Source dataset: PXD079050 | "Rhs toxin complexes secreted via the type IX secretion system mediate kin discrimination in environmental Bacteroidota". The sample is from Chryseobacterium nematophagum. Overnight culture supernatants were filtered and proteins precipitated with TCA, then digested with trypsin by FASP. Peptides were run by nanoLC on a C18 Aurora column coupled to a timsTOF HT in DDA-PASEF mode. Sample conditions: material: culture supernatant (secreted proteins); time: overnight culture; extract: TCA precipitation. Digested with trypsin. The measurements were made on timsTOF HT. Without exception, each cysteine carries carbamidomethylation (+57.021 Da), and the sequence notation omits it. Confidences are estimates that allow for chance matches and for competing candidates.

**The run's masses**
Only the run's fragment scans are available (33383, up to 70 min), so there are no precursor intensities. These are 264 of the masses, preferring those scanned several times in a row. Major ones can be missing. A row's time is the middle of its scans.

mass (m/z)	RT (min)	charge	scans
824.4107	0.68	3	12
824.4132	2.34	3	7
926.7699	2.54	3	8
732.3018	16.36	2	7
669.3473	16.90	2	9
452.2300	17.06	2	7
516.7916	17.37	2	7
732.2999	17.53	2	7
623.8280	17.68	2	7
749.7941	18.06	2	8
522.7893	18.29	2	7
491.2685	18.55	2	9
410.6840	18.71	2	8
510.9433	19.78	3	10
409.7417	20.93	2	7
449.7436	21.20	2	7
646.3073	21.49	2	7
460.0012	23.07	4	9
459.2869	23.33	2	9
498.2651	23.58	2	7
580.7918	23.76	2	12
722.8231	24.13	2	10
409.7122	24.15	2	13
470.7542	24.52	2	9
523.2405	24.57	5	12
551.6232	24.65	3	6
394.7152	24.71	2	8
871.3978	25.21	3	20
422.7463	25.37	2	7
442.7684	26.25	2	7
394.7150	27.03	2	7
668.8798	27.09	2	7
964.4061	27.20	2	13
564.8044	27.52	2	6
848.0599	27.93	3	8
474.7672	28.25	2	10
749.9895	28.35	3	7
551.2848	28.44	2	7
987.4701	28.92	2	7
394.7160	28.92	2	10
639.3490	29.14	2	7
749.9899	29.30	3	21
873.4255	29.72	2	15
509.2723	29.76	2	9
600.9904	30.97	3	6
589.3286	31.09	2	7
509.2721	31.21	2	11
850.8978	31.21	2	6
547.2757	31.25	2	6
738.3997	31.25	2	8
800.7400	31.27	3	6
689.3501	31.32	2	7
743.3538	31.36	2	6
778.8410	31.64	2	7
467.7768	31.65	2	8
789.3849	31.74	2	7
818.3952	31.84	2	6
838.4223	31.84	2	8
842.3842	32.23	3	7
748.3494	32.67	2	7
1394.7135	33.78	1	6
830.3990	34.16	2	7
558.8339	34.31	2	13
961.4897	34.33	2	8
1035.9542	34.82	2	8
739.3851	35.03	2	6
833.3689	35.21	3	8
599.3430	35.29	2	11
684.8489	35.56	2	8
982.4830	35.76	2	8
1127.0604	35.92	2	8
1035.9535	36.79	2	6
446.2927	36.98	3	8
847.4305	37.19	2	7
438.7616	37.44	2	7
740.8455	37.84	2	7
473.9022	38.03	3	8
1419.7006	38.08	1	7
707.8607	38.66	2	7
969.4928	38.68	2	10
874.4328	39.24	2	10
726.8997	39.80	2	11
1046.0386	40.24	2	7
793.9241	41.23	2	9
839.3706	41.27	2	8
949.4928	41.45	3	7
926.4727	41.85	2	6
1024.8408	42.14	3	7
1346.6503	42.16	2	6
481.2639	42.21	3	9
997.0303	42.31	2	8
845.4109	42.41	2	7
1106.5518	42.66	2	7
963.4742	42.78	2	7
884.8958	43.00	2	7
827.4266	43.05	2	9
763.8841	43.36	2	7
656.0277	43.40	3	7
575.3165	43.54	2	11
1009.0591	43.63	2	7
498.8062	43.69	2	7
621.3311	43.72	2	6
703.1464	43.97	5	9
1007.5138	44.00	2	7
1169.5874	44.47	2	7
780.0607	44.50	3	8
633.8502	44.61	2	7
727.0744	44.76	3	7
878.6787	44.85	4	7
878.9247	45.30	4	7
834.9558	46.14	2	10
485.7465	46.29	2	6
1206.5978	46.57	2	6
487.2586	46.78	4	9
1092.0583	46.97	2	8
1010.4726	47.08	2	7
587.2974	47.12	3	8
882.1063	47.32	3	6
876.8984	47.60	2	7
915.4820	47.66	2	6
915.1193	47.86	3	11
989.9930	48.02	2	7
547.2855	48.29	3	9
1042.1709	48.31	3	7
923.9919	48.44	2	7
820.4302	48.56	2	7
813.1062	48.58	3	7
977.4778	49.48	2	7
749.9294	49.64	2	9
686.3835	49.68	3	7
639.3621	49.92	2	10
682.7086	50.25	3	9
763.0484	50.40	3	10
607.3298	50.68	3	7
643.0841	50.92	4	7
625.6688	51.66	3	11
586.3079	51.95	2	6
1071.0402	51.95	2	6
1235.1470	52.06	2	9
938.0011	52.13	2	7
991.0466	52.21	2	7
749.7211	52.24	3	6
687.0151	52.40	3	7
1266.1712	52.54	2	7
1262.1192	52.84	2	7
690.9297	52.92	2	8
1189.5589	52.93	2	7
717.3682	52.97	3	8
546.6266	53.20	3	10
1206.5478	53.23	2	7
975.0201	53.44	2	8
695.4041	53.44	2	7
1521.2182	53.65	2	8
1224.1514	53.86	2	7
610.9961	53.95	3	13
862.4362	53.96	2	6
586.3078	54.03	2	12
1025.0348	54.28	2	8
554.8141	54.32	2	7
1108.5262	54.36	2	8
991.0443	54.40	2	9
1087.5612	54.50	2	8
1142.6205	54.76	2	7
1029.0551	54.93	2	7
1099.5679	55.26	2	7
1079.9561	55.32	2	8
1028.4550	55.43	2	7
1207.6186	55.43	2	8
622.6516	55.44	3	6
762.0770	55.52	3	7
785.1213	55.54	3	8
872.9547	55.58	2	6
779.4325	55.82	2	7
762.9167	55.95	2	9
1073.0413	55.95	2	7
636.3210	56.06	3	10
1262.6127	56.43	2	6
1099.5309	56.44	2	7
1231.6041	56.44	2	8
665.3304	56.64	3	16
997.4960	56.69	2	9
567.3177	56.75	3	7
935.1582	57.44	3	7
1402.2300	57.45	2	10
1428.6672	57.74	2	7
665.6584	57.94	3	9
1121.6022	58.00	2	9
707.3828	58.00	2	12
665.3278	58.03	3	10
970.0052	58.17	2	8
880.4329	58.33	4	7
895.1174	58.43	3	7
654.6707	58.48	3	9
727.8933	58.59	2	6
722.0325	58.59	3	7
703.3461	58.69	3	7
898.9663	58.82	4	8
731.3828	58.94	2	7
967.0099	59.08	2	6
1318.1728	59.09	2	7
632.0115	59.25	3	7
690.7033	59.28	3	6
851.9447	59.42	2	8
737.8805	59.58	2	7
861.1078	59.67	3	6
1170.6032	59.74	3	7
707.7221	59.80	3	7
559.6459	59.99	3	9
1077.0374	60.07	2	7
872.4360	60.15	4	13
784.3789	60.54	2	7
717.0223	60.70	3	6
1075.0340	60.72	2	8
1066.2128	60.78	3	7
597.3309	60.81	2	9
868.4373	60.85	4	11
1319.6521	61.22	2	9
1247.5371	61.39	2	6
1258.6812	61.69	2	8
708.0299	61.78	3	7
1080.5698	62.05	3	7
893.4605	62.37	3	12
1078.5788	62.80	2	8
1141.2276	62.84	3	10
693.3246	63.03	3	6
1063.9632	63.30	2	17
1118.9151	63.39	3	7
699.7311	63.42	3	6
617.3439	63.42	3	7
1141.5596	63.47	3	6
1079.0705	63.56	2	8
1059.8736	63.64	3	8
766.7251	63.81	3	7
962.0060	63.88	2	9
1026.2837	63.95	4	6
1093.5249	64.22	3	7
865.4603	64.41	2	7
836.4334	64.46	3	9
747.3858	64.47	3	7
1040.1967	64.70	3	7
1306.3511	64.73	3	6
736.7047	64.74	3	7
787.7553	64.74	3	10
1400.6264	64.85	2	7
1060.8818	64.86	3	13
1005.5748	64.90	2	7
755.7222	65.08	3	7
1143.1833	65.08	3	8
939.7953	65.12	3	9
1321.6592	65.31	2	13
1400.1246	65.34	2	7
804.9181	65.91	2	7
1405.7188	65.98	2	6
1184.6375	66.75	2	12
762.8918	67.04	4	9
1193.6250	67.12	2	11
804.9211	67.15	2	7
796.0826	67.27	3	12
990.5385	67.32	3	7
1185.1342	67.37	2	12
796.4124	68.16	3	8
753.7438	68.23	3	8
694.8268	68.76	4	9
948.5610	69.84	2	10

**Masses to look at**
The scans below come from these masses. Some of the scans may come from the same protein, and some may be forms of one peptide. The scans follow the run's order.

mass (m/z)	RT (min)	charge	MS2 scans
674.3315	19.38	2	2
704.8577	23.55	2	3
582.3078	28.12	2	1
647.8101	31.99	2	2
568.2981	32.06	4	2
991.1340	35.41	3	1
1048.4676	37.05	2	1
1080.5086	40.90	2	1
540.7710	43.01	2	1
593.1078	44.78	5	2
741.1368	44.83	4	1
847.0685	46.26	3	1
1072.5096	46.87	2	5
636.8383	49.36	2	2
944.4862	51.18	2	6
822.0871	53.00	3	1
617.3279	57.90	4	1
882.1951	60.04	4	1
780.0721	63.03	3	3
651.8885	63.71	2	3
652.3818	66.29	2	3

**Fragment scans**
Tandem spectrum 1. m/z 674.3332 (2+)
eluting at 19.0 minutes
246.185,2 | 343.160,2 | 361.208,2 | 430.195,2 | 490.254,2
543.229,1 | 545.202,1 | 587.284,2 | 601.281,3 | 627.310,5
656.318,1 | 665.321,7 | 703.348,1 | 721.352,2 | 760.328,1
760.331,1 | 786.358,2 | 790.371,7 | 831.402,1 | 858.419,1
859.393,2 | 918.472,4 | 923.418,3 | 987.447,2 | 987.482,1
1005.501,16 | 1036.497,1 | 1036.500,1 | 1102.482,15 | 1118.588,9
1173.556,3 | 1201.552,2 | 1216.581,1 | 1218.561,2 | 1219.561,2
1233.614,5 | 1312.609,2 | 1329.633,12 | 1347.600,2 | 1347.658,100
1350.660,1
Ions assigned: y2 246.185 | b3 343.160 | y3 361.208 | b4 430.195 | y4 490.254 | b9-NH3²⁺ 543.229 | internal YHED 545.202 | b10²⁺ 601.281 | y5 627.310 | precursor-H2O²⁺ 665.321 | b6-H2O 703.348 | b6 721.352 | y6 790.371 | b7 858.419 | y7 918.472 | b8 987.447 | y8-H2O 987.482 | y8 1005.501 | b9 1102.482 | y9 1118.588 | a10 1173.556 | b10 1201.552 | y10-NH3 1216.581 | y10 1233.614 | precursor 1347.658
Interpretation: NDISKYHEDVK
P(correct): 99%
Could also be: none close
From: oligopeptidase A (D1632_06340, A0A3M7LB48)

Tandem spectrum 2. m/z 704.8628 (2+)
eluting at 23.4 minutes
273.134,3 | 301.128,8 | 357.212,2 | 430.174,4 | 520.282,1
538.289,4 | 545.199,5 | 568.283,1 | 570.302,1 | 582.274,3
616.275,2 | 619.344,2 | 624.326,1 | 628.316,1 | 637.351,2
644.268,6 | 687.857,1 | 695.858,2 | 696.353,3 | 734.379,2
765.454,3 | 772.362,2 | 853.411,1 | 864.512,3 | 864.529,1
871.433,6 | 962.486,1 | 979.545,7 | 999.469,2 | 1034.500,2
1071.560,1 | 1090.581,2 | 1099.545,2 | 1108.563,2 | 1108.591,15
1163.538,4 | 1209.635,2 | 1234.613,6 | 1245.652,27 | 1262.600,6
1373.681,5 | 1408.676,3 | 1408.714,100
Ions assigned: a2 273.134 | b2 301.128 | y3-H2O 357.212 | b3 430.174 | y4-H2O 520.282 | y4 538.289 | b4 545.199 | b9²⁺ 582.274 | a5 616.275 | y5-H2O 619.344 | y5 637.351 | b5 644.268 | precursor-H2O²⁺ 695.858 | precursor-NH3²⁺ 696.353 | y6 765.454 | b6 772.362 | b7-H2O 853.411 | y7 864.512 | b7 871.433 | y8 979.545 | b8 1034.500 | y9-H2O 1090.581 | y9 1108.591 | b9 1163.538 | a10 1234.613 | y10 1245.652 | b10 1262.600 | precursor 1408.714
Interpretation: YHEDVKVYEVK
P(correct): 99%
Could also be: none close
From: oligopeptidase A (D1632_06340, A0A3M7LB48)

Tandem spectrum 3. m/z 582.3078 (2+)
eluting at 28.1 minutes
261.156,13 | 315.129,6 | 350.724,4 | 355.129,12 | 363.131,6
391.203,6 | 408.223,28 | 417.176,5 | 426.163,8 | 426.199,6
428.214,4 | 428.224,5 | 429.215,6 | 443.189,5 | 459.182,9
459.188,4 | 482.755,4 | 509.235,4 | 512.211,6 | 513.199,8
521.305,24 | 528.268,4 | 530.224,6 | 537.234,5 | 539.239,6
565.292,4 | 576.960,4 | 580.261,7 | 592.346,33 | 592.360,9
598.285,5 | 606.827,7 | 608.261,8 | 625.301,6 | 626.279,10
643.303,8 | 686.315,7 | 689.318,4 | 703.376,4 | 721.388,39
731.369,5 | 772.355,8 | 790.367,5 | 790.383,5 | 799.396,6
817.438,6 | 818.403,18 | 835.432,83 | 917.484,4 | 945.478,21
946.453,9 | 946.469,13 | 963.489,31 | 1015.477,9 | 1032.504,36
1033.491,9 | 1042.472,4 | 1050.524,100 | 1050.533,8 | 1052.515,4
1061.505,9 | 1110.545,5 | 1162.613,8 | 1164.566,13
Ions assigned: y2 261.156 | internal NEA 315.129 | y3 408.223 | b4-NH3 426.199 | internal NEAL 428.214 | internal QNEA 443.189 | internal SQNE 459.182 | y4 521.305 | y5 592.346 | b6-NH3 626.279 | b6 643.303 | y6-H2O 703.376 | y6 721.388 | y7-NH3 818.403 | y7 835.432 | y8-H2O 945.478 | y8-NH3 946.469 | y8 963.489 | y9-H2O 1032.504 | y9-NH3 1033.491 | y9 1050.524
Interpretation: ISQNEALFNK
P(correct): 99%
Could also be: none close
From: oligopeptidase A (D1632_06340, A0A3M7LB48)

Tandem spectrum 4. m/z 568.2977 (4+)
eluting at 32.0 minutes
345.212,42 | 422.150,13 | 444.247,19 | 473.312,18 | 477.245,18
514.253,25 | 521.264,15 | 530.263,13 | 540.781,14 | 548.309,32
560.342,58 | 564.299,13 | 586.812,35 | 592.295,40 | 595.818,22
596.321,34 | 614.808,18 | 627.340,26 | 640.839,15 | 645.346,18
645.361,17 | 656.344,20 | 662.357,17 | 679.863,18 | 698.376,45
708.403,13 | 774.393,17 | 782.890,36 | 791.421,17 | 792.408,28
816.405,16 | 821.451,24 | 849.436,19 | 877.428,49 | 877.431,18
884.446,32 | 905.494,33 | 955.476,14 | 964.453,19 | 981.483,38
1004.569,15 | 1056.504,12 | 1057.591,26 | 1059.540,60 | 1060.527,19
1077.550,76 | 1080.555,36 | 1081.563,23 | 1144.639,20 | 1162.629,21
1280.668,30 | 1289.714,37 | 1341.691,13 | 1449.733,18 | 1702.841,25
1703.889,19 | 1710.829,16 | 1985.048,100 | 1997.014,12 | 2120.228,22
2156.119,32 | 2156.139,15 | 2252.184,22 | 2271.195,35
Ions assigned: y3 345.212 | internal CNF 422.150 | y4 473.312 | internal NFSK 477.245 | y9²⁺ 540.781 | y5 560.342 | b11-H2O²⁺ 586.812 | b11²⁺ 595.818 | y11²⁺ 640.839 | b12²⁺ 645.346 | y17³⁺ 662.357 | y7 821.451 | a8 849.436 | b8 877.428 | y8-NH3 964.453 | y8 981.483 | b10-H2O 1059.540 | b10-NH3 1060.527 | b10 1077.550 | y9 1080.555 | y9+i 1081.563 | y11 1280.668 | b12 1289.714 | b13 1449.733 | b15 1710.829 | y17 1985.048
Interpretation: DGINSRPHISIVCNFSKPTK
P(correct): 99%
Could also be: none close
From: oligopeptidase A (D1632_06340, A0A3M7LB48)
Likely co-fragmented peptide: SQM[Oxidation]LTATAGEAIMAHR (3+, m/z 568.61): y5 627.340 | y6 698.376 | y8 884.446 | y9 955.476 | y13 1341.691

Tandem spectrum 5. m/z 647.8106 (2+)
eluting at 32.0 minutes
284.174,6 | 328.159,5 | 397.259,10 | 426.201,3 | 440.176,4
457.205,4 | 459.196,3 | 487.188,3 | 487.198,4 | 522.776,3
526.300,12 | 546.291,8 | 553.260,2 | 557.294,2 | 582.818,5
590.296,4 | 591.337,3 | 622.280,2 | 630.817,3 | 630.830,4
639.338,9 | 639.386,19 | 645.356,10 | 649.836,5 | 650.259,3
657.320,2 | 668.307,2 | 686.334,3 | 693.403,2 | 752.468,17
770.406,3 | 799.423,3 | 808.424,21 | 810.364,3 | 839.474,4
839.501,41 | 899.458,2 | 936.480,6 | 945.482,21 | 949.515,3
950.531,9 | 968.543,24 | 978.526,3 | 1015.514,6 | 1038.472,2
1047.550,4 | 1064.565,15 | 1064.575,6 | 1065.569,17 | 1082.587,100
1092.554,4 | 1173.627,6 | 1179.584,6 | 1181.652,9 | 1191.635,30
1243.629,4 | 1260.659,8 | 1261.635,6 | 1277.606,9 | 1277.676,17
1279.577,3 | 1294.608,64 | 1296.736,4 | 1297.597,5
Ions assigned: b4 487.198 | y4 546.291 | y9²⁺ 590.296 | y5 645.356 | b5 650.259 | y6 808.424 | y7 945.482 | y9 1179.584 | precursor 1294.608
Interpretation: DYAHYVLEER
P(correct): 90%
Could also be: none close
From: oligopeptidase A (D1632_06340, A0A3M7LB48)

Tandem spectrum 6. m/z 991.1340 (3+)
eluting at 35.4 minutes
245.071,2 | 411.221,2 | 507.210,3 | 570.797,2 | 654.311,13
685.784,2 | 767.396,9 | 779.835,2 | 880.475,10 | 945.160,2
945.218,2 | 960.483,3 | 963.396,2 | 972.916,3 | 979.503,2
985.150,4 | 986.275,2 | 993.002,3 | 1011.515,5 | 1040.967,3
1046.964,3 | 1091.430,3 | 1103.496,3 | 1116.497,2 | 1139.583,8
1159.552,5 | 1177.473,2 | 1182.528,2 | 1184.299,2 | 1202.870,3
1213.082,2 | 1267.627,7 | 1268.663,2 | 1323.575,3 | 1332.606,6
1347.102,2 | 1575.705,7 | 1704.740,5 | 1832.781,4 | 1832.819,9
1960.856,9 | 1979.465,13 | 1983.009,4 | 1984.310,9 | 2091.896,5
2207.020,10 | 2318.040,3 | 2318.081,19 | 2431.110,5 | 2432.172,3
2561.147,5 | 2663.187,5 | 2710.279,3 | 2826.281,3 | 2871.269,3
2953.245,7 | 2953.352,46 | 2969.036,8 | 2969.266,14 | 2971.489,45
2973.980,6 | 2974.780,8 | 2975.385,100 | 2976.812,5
Ions assigned: y3 411.221 | b4 507.210 | y5 654.311 | y6 767.396 | b12-NH3²⁺ 779.835 | y7 880.475 | y8 1011.515 | y9 1139.583 | b18²⁺ 1159.552 | y10 1267.627 | b10 1332.606 | b12 1575.705 | b13 1704.740 | b14 1832.781 | b15 1960.856 | b16 2091.896 | b18 2318.081 | b20 2561.147
Interpretation: VYDEKEKYNYNEEQQMLLNETYK
P(correct): 90%
Could also be: none close
From: oligopeptidase A (D1632_06340, A0A3M7LB48)

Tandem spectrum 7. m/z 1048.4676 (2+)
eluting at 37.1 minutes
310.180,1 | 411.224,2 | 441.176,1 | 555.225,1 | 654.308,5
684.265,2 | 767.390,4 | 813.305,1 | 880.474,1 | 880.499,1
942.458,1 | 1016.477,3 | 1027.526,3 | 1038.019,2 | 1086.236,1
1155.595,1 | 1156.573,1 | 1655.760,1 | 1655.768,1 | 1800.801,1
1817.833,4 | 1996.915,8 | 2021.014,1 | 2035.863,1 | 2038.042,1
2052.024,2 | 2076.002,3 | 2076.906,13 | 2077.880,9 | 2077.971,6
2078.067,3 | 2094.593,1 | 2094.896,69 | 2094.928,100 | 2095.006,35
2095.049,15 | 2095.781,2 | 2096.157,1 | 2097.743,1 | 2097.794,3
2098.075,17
Compared with scan 6, this peptide measures about 875.46 Da lighter. The peaks in common include scan 6's y3, y5, y6 and y7.
Ions assigned: y2 310.180 | y3 411.224 | b3 441.176 | b4 555.225 | y5 654.308 | b5 684.265 | y6 767.390 | b6 813.305 | y7 880.474 | y8 1027.526 | y13 1655.760 | y14-H2O 1800.801
Interpretation: YNYNEEQQM[Oxidation]LLNETYK
P(correct): 90%
Could also be: none close
From: oligopeptidase A (D1632_06340, A0A3M7LB48)

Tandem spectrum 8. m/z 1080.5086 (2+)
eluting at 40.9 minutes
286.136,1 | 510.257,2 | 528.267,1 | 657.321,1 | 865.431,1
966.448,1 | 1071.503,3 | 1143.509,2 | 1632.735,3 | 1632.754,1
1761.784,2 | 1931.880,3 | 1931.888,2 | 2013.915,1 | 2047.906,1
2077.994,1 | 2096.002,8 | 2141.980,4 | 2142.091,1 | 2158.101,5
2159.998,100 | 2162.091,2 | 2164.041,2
Ions assigned: b3 286.136 | y4 510.257 | b5 528.267 | y5 657.321 | y7 865.431 | y16²⁺ 966.448 | precursor-H2O²⁺ 1071.503 | y9 1143.509 | y13 1632.735 | y14 1761.784 | y16 1931.888 | b17 2013.915 | precursor 2159.998
Interpretation: IDGIETM[Oxidation]QIYDHAFYAEK
P(correct): 90%
Could also be: none close
From: oligopeptidase A (D1632_06340, A0A3M7LB48)

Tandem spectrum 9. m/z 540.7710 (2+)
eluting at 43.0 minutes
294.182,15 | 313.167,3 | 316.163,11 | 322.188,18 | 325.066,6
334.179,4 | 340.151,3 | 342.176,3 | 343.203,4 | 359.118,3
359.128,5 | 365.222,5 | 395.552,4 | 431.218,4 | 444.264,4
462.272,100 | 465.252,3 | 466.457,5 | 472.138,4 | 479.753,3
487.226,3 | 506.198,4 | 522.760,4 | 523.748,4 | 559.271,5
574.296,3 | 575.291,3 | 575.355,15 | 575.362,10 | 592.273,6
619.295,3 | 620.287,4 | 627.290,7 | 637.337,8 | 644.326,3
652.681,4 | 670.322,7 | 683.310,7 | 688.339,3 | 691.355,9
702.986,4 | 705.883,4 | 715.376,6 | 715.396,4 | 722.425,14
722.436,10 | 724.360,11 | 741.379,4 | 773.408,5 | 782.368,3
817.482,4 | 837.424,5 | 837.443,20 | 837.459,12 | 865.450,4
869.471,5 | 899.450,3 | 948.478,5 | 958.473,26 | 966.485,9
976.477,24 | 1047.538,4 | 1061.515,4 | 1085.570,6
Ions assigned: y2 294.182 | b3 359.118 | y3 365.222 | y4-H2O 444.264 | y4 462.272 | b4 506.198 | y5 575.355 | y6 722.425 | y7 837.443 | y8-H2O 948.478 | y8 966.485
Interpretation: NEDFLPAFK
P(correct): 99%
Could also be: none close
From: oligopeptidase A (D1632_06340, A0A3M7LB48)

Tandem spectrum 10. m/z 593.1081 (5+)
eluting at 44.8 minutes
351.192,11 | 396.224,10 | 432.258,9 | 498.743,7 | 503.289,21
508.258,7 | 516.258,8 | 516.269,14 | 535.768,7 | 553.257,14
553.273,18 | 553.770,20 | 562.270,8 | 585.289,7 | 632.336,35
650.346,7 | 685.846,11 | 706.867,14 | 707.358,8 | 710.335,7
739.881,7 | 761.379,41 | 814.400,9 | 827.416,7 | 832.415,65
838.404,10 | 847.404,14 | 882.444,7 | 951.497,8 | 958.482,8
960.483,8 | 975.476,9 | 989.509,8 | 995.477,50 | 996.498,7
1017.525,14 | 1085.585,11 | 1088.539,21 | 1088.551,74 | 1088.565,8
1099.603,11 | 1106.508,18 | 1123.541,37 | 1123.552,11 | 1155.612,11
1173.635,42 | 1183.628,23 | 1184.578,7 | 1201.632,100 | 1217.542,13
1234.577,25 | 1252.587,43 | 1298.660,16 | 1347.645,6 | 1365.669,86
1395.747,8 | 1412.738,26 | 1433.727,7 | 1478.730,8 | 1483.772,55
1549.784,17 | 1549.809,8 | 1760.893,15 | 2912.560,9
Ions assigned: internal IPNA 396.224 | y3 432.258 | y4 503.289 | b9²⁺ 516.269 | b10-H2O²⁺ 535.768 | y9-H2O²⁺ 553.273 | y9-NH3²⁺ 553.770 | y9²⁺ 562.270 | y5 632.336 | b13²⁺ 706.867 | y12²⁺ 739.881 | y6 761.379 | y7-H2O 814.400 | y7 832.415 | b7 847.404 | b8 960.483 | y8 995.477 | b10 1088.551 | y9-NH3 1106.508 | y9 1123.541 | a11 1173.635 | b11-H2O 1183.628 | b11 1201.632 | y10-H2O 1234.577 | y10 1252.587 | b12 1298.660 | y11-H2O 1347.645 | y11 1365.669 | b13 1412.738 | y12 1478.730 | b14 1483.772 | y13 1549.784 | y15 1760.893
Interpretation: HITHKDDLAGIPNAILEQYAEEAKER
P(correct): 99%
Could also be: none close
From: oligopeptidase A (D1632_06340, A0A3M7LB48)

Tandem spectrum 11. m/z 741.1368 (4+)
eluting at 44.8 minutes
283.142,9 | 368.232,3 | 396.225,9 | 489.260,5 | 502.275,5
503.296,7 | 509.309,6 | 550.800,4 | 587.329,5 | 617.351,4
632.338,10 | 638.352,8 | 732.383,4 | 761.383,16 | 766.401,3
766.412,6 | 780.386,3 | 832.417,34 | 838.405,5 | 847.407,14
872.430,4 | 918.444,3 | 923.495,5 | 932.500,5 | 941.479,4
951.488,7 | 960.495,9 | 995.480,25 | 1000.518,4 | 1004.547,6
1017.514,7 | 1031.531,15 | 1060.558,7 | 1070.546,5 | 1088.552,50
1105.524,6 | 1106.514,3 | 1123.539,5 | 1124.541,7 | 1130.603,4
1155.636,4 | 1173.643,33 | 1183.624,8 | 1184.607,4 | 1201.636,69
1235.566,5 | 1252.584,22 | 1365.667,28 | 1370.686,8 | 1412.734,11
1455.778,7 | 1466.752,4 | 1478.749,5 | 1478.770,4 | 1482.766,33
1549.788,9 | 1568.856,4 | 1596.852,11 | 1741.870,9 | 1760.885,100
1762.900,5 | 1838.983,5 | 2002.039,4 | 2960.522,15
The same neutral mass as scan 10, in a different charge state and at about the same time. The peaks in common include scan 10's y7, y8, y9, y10, y11, y12, y13 and y15.
Ions assigned: b7³⁺ 283.142 | internal IPNA 396.225 | b4 489.260 | y4 503.296 | internal PNAIL 509.309 | b5 617.351 | y5 632.338 | internal PNAILE 638.352 | b6 732.383 | y6 761.383 | y13-H2O²⁺ 766.401 | y7 832.417 | b7 847.407 | y15-NH3²⁺ 872.430 | a8 932.500 | b8 960.495 | y8 995.480 | b9 1031.531 | a10 1060.558 | b10-H2O 1070.546 | b10 1088.552 | y9-H2O 1105.524 | y9-NH3 1106.514 | y9 1123.539 | y9+i 1124.541 | a11 1173.643 | b11-H2O 1183.624 | b11-NH3 1184.607 | b11 1201.636 | y10-NH3 1235.566 | y10 1252.584 | y11 1365.667 | b13 1412.734 | b14-NH3 1466.752 | y12 1478.749 | y13 1549.788 | a15 1568.856 | b15 1596.852 | y15 1760.885 | b17 1838.983 | y18 2002.039
Interpretation: HITHKDDLAGIPNAILEQYAEEAKER
P(correct): 99%
Could also be: none close
From: oligopeptidase A (D1632_06340, A0A3M7LB48)

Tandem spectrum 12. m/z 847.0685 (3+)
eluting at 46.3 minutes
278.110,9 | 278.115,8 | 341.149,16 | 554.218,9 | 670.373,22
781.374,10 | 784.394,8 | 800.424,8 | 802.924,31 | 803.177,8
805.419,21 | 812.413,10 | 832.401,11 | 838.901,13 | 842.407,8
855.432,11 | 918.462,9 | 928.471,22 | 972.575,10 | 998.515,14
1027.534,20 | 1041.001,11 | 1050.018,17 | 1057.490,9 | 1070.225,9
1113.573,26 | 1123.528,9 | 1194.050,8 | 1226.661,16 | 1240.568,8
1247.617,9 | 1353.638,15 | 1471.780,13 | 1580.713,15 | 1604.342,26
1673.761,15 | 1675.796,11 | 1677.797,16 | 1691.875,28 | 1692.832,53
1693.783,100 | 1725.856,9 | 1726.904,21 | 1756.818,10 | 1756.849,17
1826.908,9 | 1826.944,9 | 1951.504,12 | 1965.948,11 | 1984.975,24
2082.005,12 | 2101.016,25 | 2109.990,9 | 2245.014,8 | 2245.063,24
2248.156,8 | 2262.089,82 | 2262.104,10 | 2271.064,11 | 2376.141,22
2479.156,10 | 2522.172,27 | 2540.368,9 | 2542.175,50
Ions assigned: b2 278.115 | y11²⁺ 670.373 | y14-NH3²⁺ 855.432 | y15²⁺ 928.471 | y17-H2O²⁺ 1041.001 | y17²⁺ 1050.018 | y9 1113.573 | y10 1226.661 | y14 1726.904 | y16 1984.975 | y17-NH3 2082.005 | y18-NH3 2245.063 | y18 2262.089 | y19 2376.141
Interpretation: YNYNEEQQMLLNETYKGFVR
P(correct): 90%
Could also be: none close
From: oligopeptidase A (D1632_06340, A0A3M7LB48)

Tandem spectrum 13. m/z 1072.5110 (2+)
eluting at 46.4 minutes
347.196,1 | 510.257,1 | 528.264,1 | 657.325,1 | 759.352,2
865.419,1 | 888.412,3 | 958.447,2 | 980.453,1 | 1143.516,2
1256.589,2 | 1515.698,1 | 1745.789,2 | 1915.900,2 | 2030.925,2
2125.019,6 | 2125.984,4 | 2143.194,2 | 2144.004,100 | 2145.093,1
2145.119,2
Relative to scan 8, this peptide measures about 16.00 Da lighter. Recurring here: that scan's b5, y4, y5, y7 and y9. Shifted by that mass, divided by the ion's charge: that scan's y14 to 1745.789, y16 to 1915.900, y16²⁺ to 958.447.
Ions assigned: y3 347.196 | y4 510.257 | b5 528.264 | y5 657.325 | y7 865.419 | b8 888.412 | y16²⁺ 958.447 | y8 980.453 | y9 1143.516 | y10 1256.589 | y12 1515.698 | y14 1745.789 | y16 1915.900 | y17 2030.925 | precursor 2144.004
Interpretation: IDGIETMQIYDHAFYAEK
P(correct): 99%
Could also be: none close
From: oligopeptidase A (D1632_06340, A0A3M7LB48)

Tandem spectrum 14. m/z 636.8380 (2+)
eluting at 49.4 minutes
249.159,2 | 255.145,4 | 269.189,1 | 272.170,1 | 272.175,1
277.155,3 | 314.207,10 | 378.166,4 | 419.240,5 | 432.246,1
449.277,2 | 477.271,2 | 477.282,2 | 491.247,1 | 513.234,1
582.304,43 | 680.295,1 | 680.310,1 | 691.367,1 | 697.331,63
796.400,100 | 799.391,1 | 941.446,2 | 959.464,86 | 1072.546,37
Ions assigned: internal LY-CO 249.159 | y2-NH3 255.145 | y2 272.170 | internal LY 277.155 | b3 314.207 | internal YVD 378.166 | y3 419.240 | a4 449.277 | b4 477.271 | internal LYVD 491.247 | y4 582.304 | y5-NH3 680.310 | b6 691.367 | y5 697.331 | y6 796.400 | y7-H2O 941.446 | y7 959.464 | y8 1072.546
Interpretation: SLLYVDYFPR
P(correct): 99%
Could also be: none close
From: oligopeptidase A (D1632_06340, A0A3M7LB48)

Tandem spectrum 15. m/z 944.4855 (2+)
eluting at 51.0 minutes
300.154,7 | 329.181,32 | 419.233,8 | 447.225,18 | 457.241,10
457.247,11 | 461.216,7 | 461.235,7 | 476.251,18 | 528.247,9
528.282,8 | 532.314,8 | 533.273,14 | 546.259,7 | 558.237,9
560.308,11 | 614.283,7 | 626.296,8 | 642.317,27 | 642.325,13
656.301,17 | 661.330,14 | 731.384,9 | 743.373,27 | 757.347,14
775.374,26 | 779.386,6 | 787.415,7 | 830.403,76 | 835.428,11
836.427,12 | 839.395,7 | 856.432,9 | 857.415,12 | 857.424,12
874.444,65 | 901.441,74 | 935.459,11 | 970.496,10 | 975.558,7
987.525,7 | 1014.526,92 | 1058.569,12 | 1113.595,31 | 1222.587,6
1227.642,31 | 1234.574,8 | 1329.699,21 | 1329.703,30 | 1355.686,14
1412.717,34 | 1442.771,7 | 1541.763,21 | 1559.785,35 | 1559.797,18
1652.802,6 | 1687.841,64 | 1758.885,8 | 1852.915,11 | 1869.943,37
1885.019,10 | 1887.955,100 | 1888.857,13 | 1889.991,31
Ions assigned: b3 329.181 | y3 457.247 | internal QFGQ 461.216 | b4 476.251 | y4 528.282 | b5 533.273 | y5 642.325 | b6 661.330 | y6 743.373 | b7 775.374 | y7 830.403 | y15-H2O²⁺ 835.428 | b8-H2O 856.432 | b8-NH3 857.415 | b8 874.444 | y8 901.441 | b9-NH3 970.496 | b9 987.525 | y9 1014.526 | b10 1058.569 | y10 1113.595 | y11 1227.642 | y12 1355.686 | y13 1412.717 | y14-H2O 1541.763 | y14 1559.785 | y15 1687.841 | precursor 1887.955
Interpretation: SLQFGQNVLASTNAYFK
P(correct): 99%
Could also be: none close
From: oligopeptidase A (D1632_06340, A0A3M7LB48)

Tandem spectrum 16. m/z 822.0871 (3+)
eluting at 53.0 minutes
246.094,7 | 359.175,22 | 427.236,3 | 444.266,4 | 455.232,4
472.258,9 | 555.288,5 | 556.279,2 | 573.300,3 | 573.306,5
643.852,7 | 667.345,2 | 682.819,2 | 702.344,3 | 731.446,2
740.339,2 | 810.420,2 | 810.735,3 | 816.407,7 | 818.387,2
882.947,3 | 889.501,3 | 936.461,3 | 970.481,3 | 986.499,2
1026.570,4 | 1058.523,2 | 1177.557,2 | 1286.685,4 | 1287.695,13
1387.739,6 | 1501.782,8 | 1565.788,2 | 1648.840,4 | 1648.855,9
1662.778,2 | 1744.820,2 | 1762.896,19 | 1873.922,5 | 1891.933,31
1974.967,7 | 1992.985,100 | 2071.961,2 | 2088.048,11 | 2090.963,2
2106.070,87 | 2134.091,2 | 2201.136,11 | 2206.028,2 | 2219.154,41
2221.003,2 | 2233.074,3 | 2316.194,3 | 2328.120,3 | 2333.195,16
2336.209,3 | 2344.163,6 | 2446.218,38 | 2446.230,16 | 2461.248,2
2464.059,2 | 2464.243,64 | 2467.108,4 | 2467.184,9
Ions assigned: b2 246.094 | b3 359.175 | a4 444.266 | b4-NH3 455.232 | b4 472.258 | b5-NH3 556.279 | b5 573.306 | y11²⁺ 643.852 | b6 702.344 | y6 731.446 | y9 1026.570 | y11 1286.685 | y12 1387.739 | y13 1501.782 | y14 1648.855 | b14 1662.778 | y15 1762.896 | y16-H2O 1873.922 | y16 1891.933 | y17-H2O 1974.967 | y17 1992.985 | y18-H2O 2088.048 | y18 2106.070 | y19-H2O 2201.136 | y19 2219.154 | y20-NH3 2316.194 | y20 2333.195 | precursor 2464.243
Interpretation: MNILTENFNTPYHSAPFNIIK
P(correct): 99%
Could also be: none close
From: oligopeptidase A (D1632_06340, A0A3M7LB48)

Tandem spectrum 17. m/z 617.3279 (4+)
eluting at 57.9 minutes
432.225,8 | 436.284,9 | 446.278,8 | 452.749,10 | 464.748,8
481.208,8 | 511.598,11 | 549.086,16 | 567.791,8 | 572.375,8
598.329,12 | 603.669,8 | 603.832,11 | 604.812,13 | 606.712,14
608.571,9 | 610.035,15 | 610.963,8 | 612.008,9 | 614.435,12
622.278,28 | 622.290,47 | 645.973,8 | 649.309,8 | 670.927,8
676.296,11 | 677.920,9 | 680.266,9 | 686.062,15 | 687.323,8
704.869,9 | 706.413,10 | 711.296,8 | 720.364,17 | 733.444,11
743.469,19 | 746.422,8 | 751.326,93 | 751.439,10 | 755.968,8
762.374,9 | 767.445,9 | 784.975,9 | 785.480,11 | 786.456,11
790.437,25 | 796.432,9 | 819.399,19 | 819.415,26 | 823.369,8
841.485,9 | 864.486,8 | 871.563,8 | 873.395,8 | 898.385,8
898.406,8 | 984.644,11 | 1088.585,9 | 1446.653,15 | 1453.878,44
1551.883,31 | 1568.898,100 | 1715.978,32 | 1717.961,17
Ions assigned: b4-H2O 432.225 | y7²⁺ 436.284 | b6 622.278 | y6 743.469 | b7 751.326 | y7 871.563 | b8 898.385 | y8 984.644 | y12 1453.878 | y13-NH3 1551.883 | y13 1568.898 | y14 1715.978
Interpretation: KSFSGDEFDNQNLIKELLQLK
P(correct): 90%
Could also be: none close
From: oligopeptidase A (D1632_06340, A0A3M7LB48)

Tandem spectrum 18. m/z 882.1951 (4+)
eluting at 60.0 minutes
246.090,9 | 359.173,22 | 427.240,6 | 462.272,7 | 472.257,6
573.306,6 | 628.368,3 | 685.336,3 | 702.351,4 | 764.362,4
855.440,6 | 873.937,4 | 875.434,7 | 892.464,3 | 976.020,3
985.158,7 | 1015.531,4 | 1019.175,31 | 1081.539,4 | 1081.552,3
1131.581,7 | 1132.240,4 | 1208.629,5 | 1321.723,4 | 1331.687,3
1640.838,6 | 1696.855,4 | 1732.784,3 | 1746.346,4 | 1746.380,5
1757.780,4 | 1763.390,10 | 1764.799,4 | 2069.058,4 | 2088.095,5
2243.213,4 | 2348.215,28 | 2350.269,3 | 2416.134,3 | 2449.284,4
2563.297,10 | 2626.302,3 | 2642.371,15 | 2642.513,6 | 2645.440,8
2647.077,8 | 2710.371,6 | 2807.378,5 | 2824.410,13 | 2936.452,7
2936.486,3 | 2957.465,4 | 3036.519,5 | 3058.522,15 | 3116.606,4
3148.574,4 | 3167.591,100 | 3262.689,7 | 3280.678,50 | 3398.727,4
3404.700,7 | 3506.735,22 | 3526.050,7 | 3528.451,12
Relative to scan 16, the neutral mass is about 1061.51 Da heavier. The peaks in common include scan 16's b2, b3, b4, b5 and b6. Shifted by that mass: scan 16's y9 to 2088.095 (y18 here), y11 to 2348.215 (y20 here), y12 to 2449.284 (y21 here), y13 to 2563.297 (y22 here), y14 to 2710.371 (y23 here).
Ions assigned: b2 246.090 | b3 359.173 | y4 462.272 | b4 472.257 | b5 573.306 | b6 702.351 | y17²⁺ 976.020 | y25³⁺ 985.158 | y29³⁺ 1132.240 | y10 1208.629 | y11 1321.723 | y28²⁺ 1640.838 | precursor²⁺ 1763.390 | y18 2088.095 | y20 2348.215 | y21 2449.284 | y22 2563.297 | y23 2710.371 | y24-NH3 2807.378 | y24 2824.410 | y25-NH3 2936.452 | y26-H2O 3036.519 | y27 3167.591 | y28-H2O 3262.689 | y28 3280.678
Interpretation: MNILTENFNTPYHSAPFNIIKNEDFLPAFK
P(correct): 99%
Could also be: none close
From: oligopeptidase A (D1632_06340, A0A3M7LB48)

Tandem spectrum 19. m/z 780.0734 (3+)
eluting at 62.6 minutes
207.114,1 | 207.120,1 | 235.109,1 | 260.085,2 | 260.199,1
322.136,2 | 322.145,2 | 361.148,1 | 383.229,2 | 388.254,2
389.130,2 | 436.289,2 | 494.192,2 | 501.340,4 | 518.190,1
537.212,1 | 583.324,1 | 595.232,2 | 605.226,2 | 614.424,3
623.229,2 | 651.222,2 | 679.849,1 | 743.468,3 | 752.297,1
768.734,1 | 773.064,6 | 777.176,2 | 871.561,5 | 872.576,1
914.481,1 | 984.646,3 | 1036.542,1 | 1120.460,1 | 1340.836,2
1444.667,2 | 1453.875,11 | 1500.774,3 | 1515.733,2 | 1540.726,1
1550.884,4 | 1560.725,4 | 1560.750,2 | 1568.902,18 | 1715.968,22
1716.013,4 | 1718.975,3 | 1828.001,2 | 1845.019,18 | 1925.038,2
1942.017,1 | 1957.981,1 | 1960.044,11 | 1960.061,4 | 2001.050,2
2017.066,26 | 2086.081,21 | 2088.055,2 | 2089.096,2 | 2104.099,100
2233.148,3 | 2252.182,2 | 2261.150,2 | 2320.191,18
Against scan 17, the neutral mass is about 128.08 Da lighter. Shared peaks include scan 17's y6, y7, y7²⁺, y8, y12, y13 and y14. Moved by the same mass: that scan's b6 to 494.192 (b5 here), b7 to 623.229 (b6 here).
Ions assigned: a2 207.114 | b2 235.109 | y2 260.199 | b3 322.136 | b4-H2O 361.148 | y3 388.254 | internal SGDE 389.130 | y7²⁺ 436.289 | b5 494.192 | y4 501.340 | b6-H2O 605.226 | y5 614.424 | b6 623.229 | y6 743.468 | b7-H2O 752.297 | y7 871.561 | y8 984.646 | y12 1453.875 | y13-H2O 1550.884 | y13 1568.902 | y14 1715.968 | y15-NH3 1828.001 | y15 1845.019 | y16-H2O 1942.017 | y16 1960.044 | y17 2017.066 | y18-H2O 2086.081 | y18 2104.099 | y19-H2O 2233.148
Interpretation: SFSGDEFDNQNLIKELLQLK
P(correct): 99%
Could also be: none close
From: oligopeptidase A (D1632_06340, A0A3M7LB48)

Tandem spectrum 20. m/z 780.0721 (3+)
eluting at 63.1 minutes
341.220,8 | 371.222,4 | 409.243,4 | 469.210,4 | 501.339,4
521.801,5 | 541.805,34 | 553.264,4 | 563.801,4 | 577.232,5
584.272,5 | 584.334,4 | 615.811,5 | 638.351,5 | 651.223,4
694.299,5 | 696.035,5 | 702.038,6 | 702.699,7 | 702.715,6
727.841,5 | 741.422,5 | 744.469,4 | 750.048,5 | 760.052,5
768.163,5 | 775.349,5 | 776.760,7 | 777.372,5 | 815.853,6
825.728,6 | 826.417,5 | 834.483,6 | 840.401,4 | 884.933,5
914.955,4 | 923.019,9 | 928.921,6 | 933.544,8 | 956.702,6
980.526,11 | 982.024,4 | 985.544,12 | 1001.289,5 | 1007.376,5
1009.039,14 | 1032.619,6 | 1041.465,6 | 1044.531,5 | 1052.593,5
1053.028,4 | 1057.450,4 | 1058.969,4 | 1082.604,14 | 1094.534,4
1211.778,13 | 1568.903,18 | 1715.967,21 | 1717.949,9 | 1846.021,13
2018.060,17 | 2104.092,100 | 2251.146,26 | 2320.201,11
The same precursor as scan 19 and at about the same time. Recurring here: scan 19's y4, y13, y14 and y18.
Ions assigned: internal NLI 341.220 | y3-NH3 371.222 | y4 501.339 | y18³⁺ 702.038 | y15²⁺ 923.019 | y16²⁺ 980.526 | y17²⁺ 1009.039 | y10 1211.778 | y13 1568.903 | y14 1715.967 | y18 2104.092 | y19 2251.146
Interpretation: SFSGDEFDNQNLIKELLQLK
P(correct): 90%
Could also be: none close
From: oligopeptidase A (D1632_06340, A0A3M7LB48)

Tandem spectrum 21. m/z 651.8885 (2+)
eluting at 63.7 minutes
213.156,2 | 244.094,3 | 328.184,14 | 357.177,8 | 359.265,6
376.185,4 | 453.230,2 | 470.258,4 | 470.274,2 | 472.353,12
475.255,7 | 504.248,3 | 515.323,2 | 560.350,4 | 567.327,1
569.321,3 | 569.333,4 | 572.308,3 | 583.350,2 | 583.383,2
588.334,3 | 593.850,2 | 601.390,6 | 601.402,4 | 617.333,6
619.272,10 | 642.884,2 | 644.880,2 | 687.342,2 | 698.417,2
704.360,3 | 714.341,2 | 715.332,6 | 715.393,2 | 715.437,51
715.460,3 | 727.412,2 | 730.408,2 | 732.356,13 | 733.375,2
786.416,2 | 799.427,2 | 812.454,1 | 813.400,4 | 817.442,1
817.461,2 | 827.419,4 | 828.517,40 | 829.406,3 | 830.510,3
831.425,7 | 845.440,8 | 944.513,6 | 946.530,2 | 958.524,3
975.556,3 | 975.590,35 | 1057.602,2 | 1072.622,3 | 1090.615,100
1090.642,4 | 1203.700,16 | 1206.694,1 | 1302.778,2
Ions assigned: b2 213.156 | internal NE 244.094 | b3 328.184 | internal LNE 357.177 | y3 359.265 | internal LDF 376.185 | internal LNEL 470.258 | y4 472.353 | b4 475.255 | internal FLNE 504.248 | y5-H2O 583.383 | b5 588.334 | y10-NH3²⁺ 593.850 | y5 601.390 | precursor-H2O²⁺ 642.884 | y6-NH3 698.417 | y6 715.437 | y7 828.517 | b7 831.425 | b8 944.513 | y8 975.590 | b9 1057.602 | y9 1090.615 | y10 1203.700
Interpretation: VLDFLNELLVK
P(correct): 99%
Could also be: none close
From: oligopeptidase A (D1632_06340, A0A3M7LB48)

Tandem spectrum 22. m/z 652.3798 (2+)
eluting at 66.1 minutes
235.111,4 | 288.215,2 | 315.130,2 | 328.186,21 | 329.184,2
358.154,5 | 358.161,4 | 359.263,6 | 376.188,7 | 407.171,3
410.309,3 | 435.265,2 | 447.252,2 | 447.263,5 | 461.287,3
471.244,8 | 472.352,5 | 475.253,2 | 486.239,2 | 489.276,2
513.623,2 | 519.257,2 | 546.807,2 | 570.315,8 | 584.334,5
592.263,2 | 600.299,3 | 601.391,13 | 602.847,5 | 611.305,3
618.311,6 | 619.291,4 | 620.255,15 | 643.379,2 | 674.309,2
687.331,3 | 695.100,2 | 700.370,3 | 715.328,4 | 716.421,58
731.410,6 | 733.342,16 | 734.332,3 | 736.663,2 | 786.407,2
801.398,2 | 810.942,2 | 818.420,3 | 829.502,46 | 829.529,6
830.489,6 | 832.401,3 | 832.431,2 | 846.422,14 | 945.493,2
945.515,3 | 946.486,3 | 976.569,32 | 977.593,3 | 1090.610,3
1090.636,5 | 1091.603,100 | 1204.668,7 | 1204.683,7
Compared with scan 21, the neutral mass is about 0.98 Da heavier. Shared peaks include that scan's b3, b4, y3, y4 and y5. Shifted by that mass: scan 21's b7 to 832.401, b8 to 945.493, y6 to 716.421, y7 to 829.502, y8 to 976.569.
Ions assigned: b3 328.186 | internal LN[Deamidated]E 358.161 | y3 359.263 | internal LDF 376.188 | a4 447.263 | internal LN[Deamidated]EL 471.244 | y4 472.352 | b4 475.253 | y5 601.391 | y10²⁺ 602.847 | precursor-H2O²⁺ 643.379 | y6 716.421 | y7 829.502 | b7 832.401 | b8 945.493 | y8 976.569 | y9 1091.603 | y10 1204.683
Interpretation: VLDFLN[Deamidated]ELLVK
P(correct): 99%
Could also be: none close
From: oligopeptidase A (D1632_06340, A0A3M7LB48)

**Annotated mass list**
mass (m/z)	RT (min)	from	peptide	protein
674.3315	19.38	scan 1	NDISKYHEDVK	oligopeptidase A (A0A3M7LB48)
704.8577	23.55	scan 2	YHEDVKVYEVK	oligopeptidase A (A0A3M7LB48)
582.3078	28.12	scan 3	ISQNEALFNK	oligopeptidase A (A0A3M7LB48)
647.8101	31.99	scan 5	DYAHYVLEER	oligopeptidase A (A0A3M7LB48)
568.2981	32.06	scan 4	DGINSRPHISIVCNFSKPTK	oligopeptidase A (A0A3M7LB48)
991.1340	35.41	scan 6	VYDEKEKYNYNEEQQMLLNETYK	oligopeptidase A (A0A3M7LB48)
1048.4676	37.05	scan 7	YNYNEEQQM[Oxidation]LLNETYK	oligopeptidase A (A0A3M7LB48)
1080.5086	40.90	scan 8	IDGIETM[Oxidation]QIYDHAFYAEK	oligopeptidase A (A0A3M7LB48)
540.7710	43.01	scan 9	NEDFLPAFK	oligopeptidase A (A0A3M7LB48)
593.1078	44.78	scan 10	HITHKDDLAGIPNAILEQYAEEAKER	oligopeptidase A (A0A3M7LB48)
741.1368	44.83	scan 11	HITHKDDLAGIPNAILEQYAEEAKER	oligopeptidase A (A0A3M7LB48)
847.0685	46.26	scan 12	YNYNEEQQMLLNETYKGFVR	oligopeptidase A (A0A3M7LB48)
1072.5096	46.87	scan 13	IDGIETMQIYDHAFYAEK	oligopeptidase A (A0A3M7LB48)
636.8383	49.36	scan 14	SLLYVDYFPR	oligopeptidase A (A0A3M7LB48)
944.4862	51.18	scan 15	SLQFGQNVLASTNAYFK	oligopeptidase A (A0A3M7LB48)
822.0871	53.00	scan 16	MNILTENFNTPYHSAPFNIIK	oligopeptidase A (A0A3M7LB48)
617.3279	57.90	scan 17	KSFSGDEFDNQNLIKELLQLK	oligopeptidase A (A0A3M7LB48)
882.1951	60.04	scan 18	MNILTENFNTPYHSAPFNIIKNEDFLPAFK	oligopeptidase A (A0A3M7LB48)
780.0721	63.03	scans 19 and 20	SFSGDEFDNQNLIKELLQLK	oligopeptidase A (A0A3M7LB48)
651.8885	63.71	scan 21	VLDFLNELLVK	oligopeptidase A (A0A3M7LB48)
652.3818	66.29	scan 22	VLDFLN[Deamidated]ELLVK	oligopeptidase A (A0A3M7LB48)

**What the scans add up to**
- Scans 1, 2, 3, 4, 5, 6, 7, 8, 9, 10, 11, 12, 13, 14, 15, 16, 17, 18, 19, 20, 21 and 22: 18 peptides of oligopeptidase A (D1632_06340, A0A3M7LB48). These scans cover residues 1-30, 103-112, 116-142, 166-208, 245-265, 276-285, 293-303, 321-338, 380-395, 402-411 and 430-449 of its 672 residues.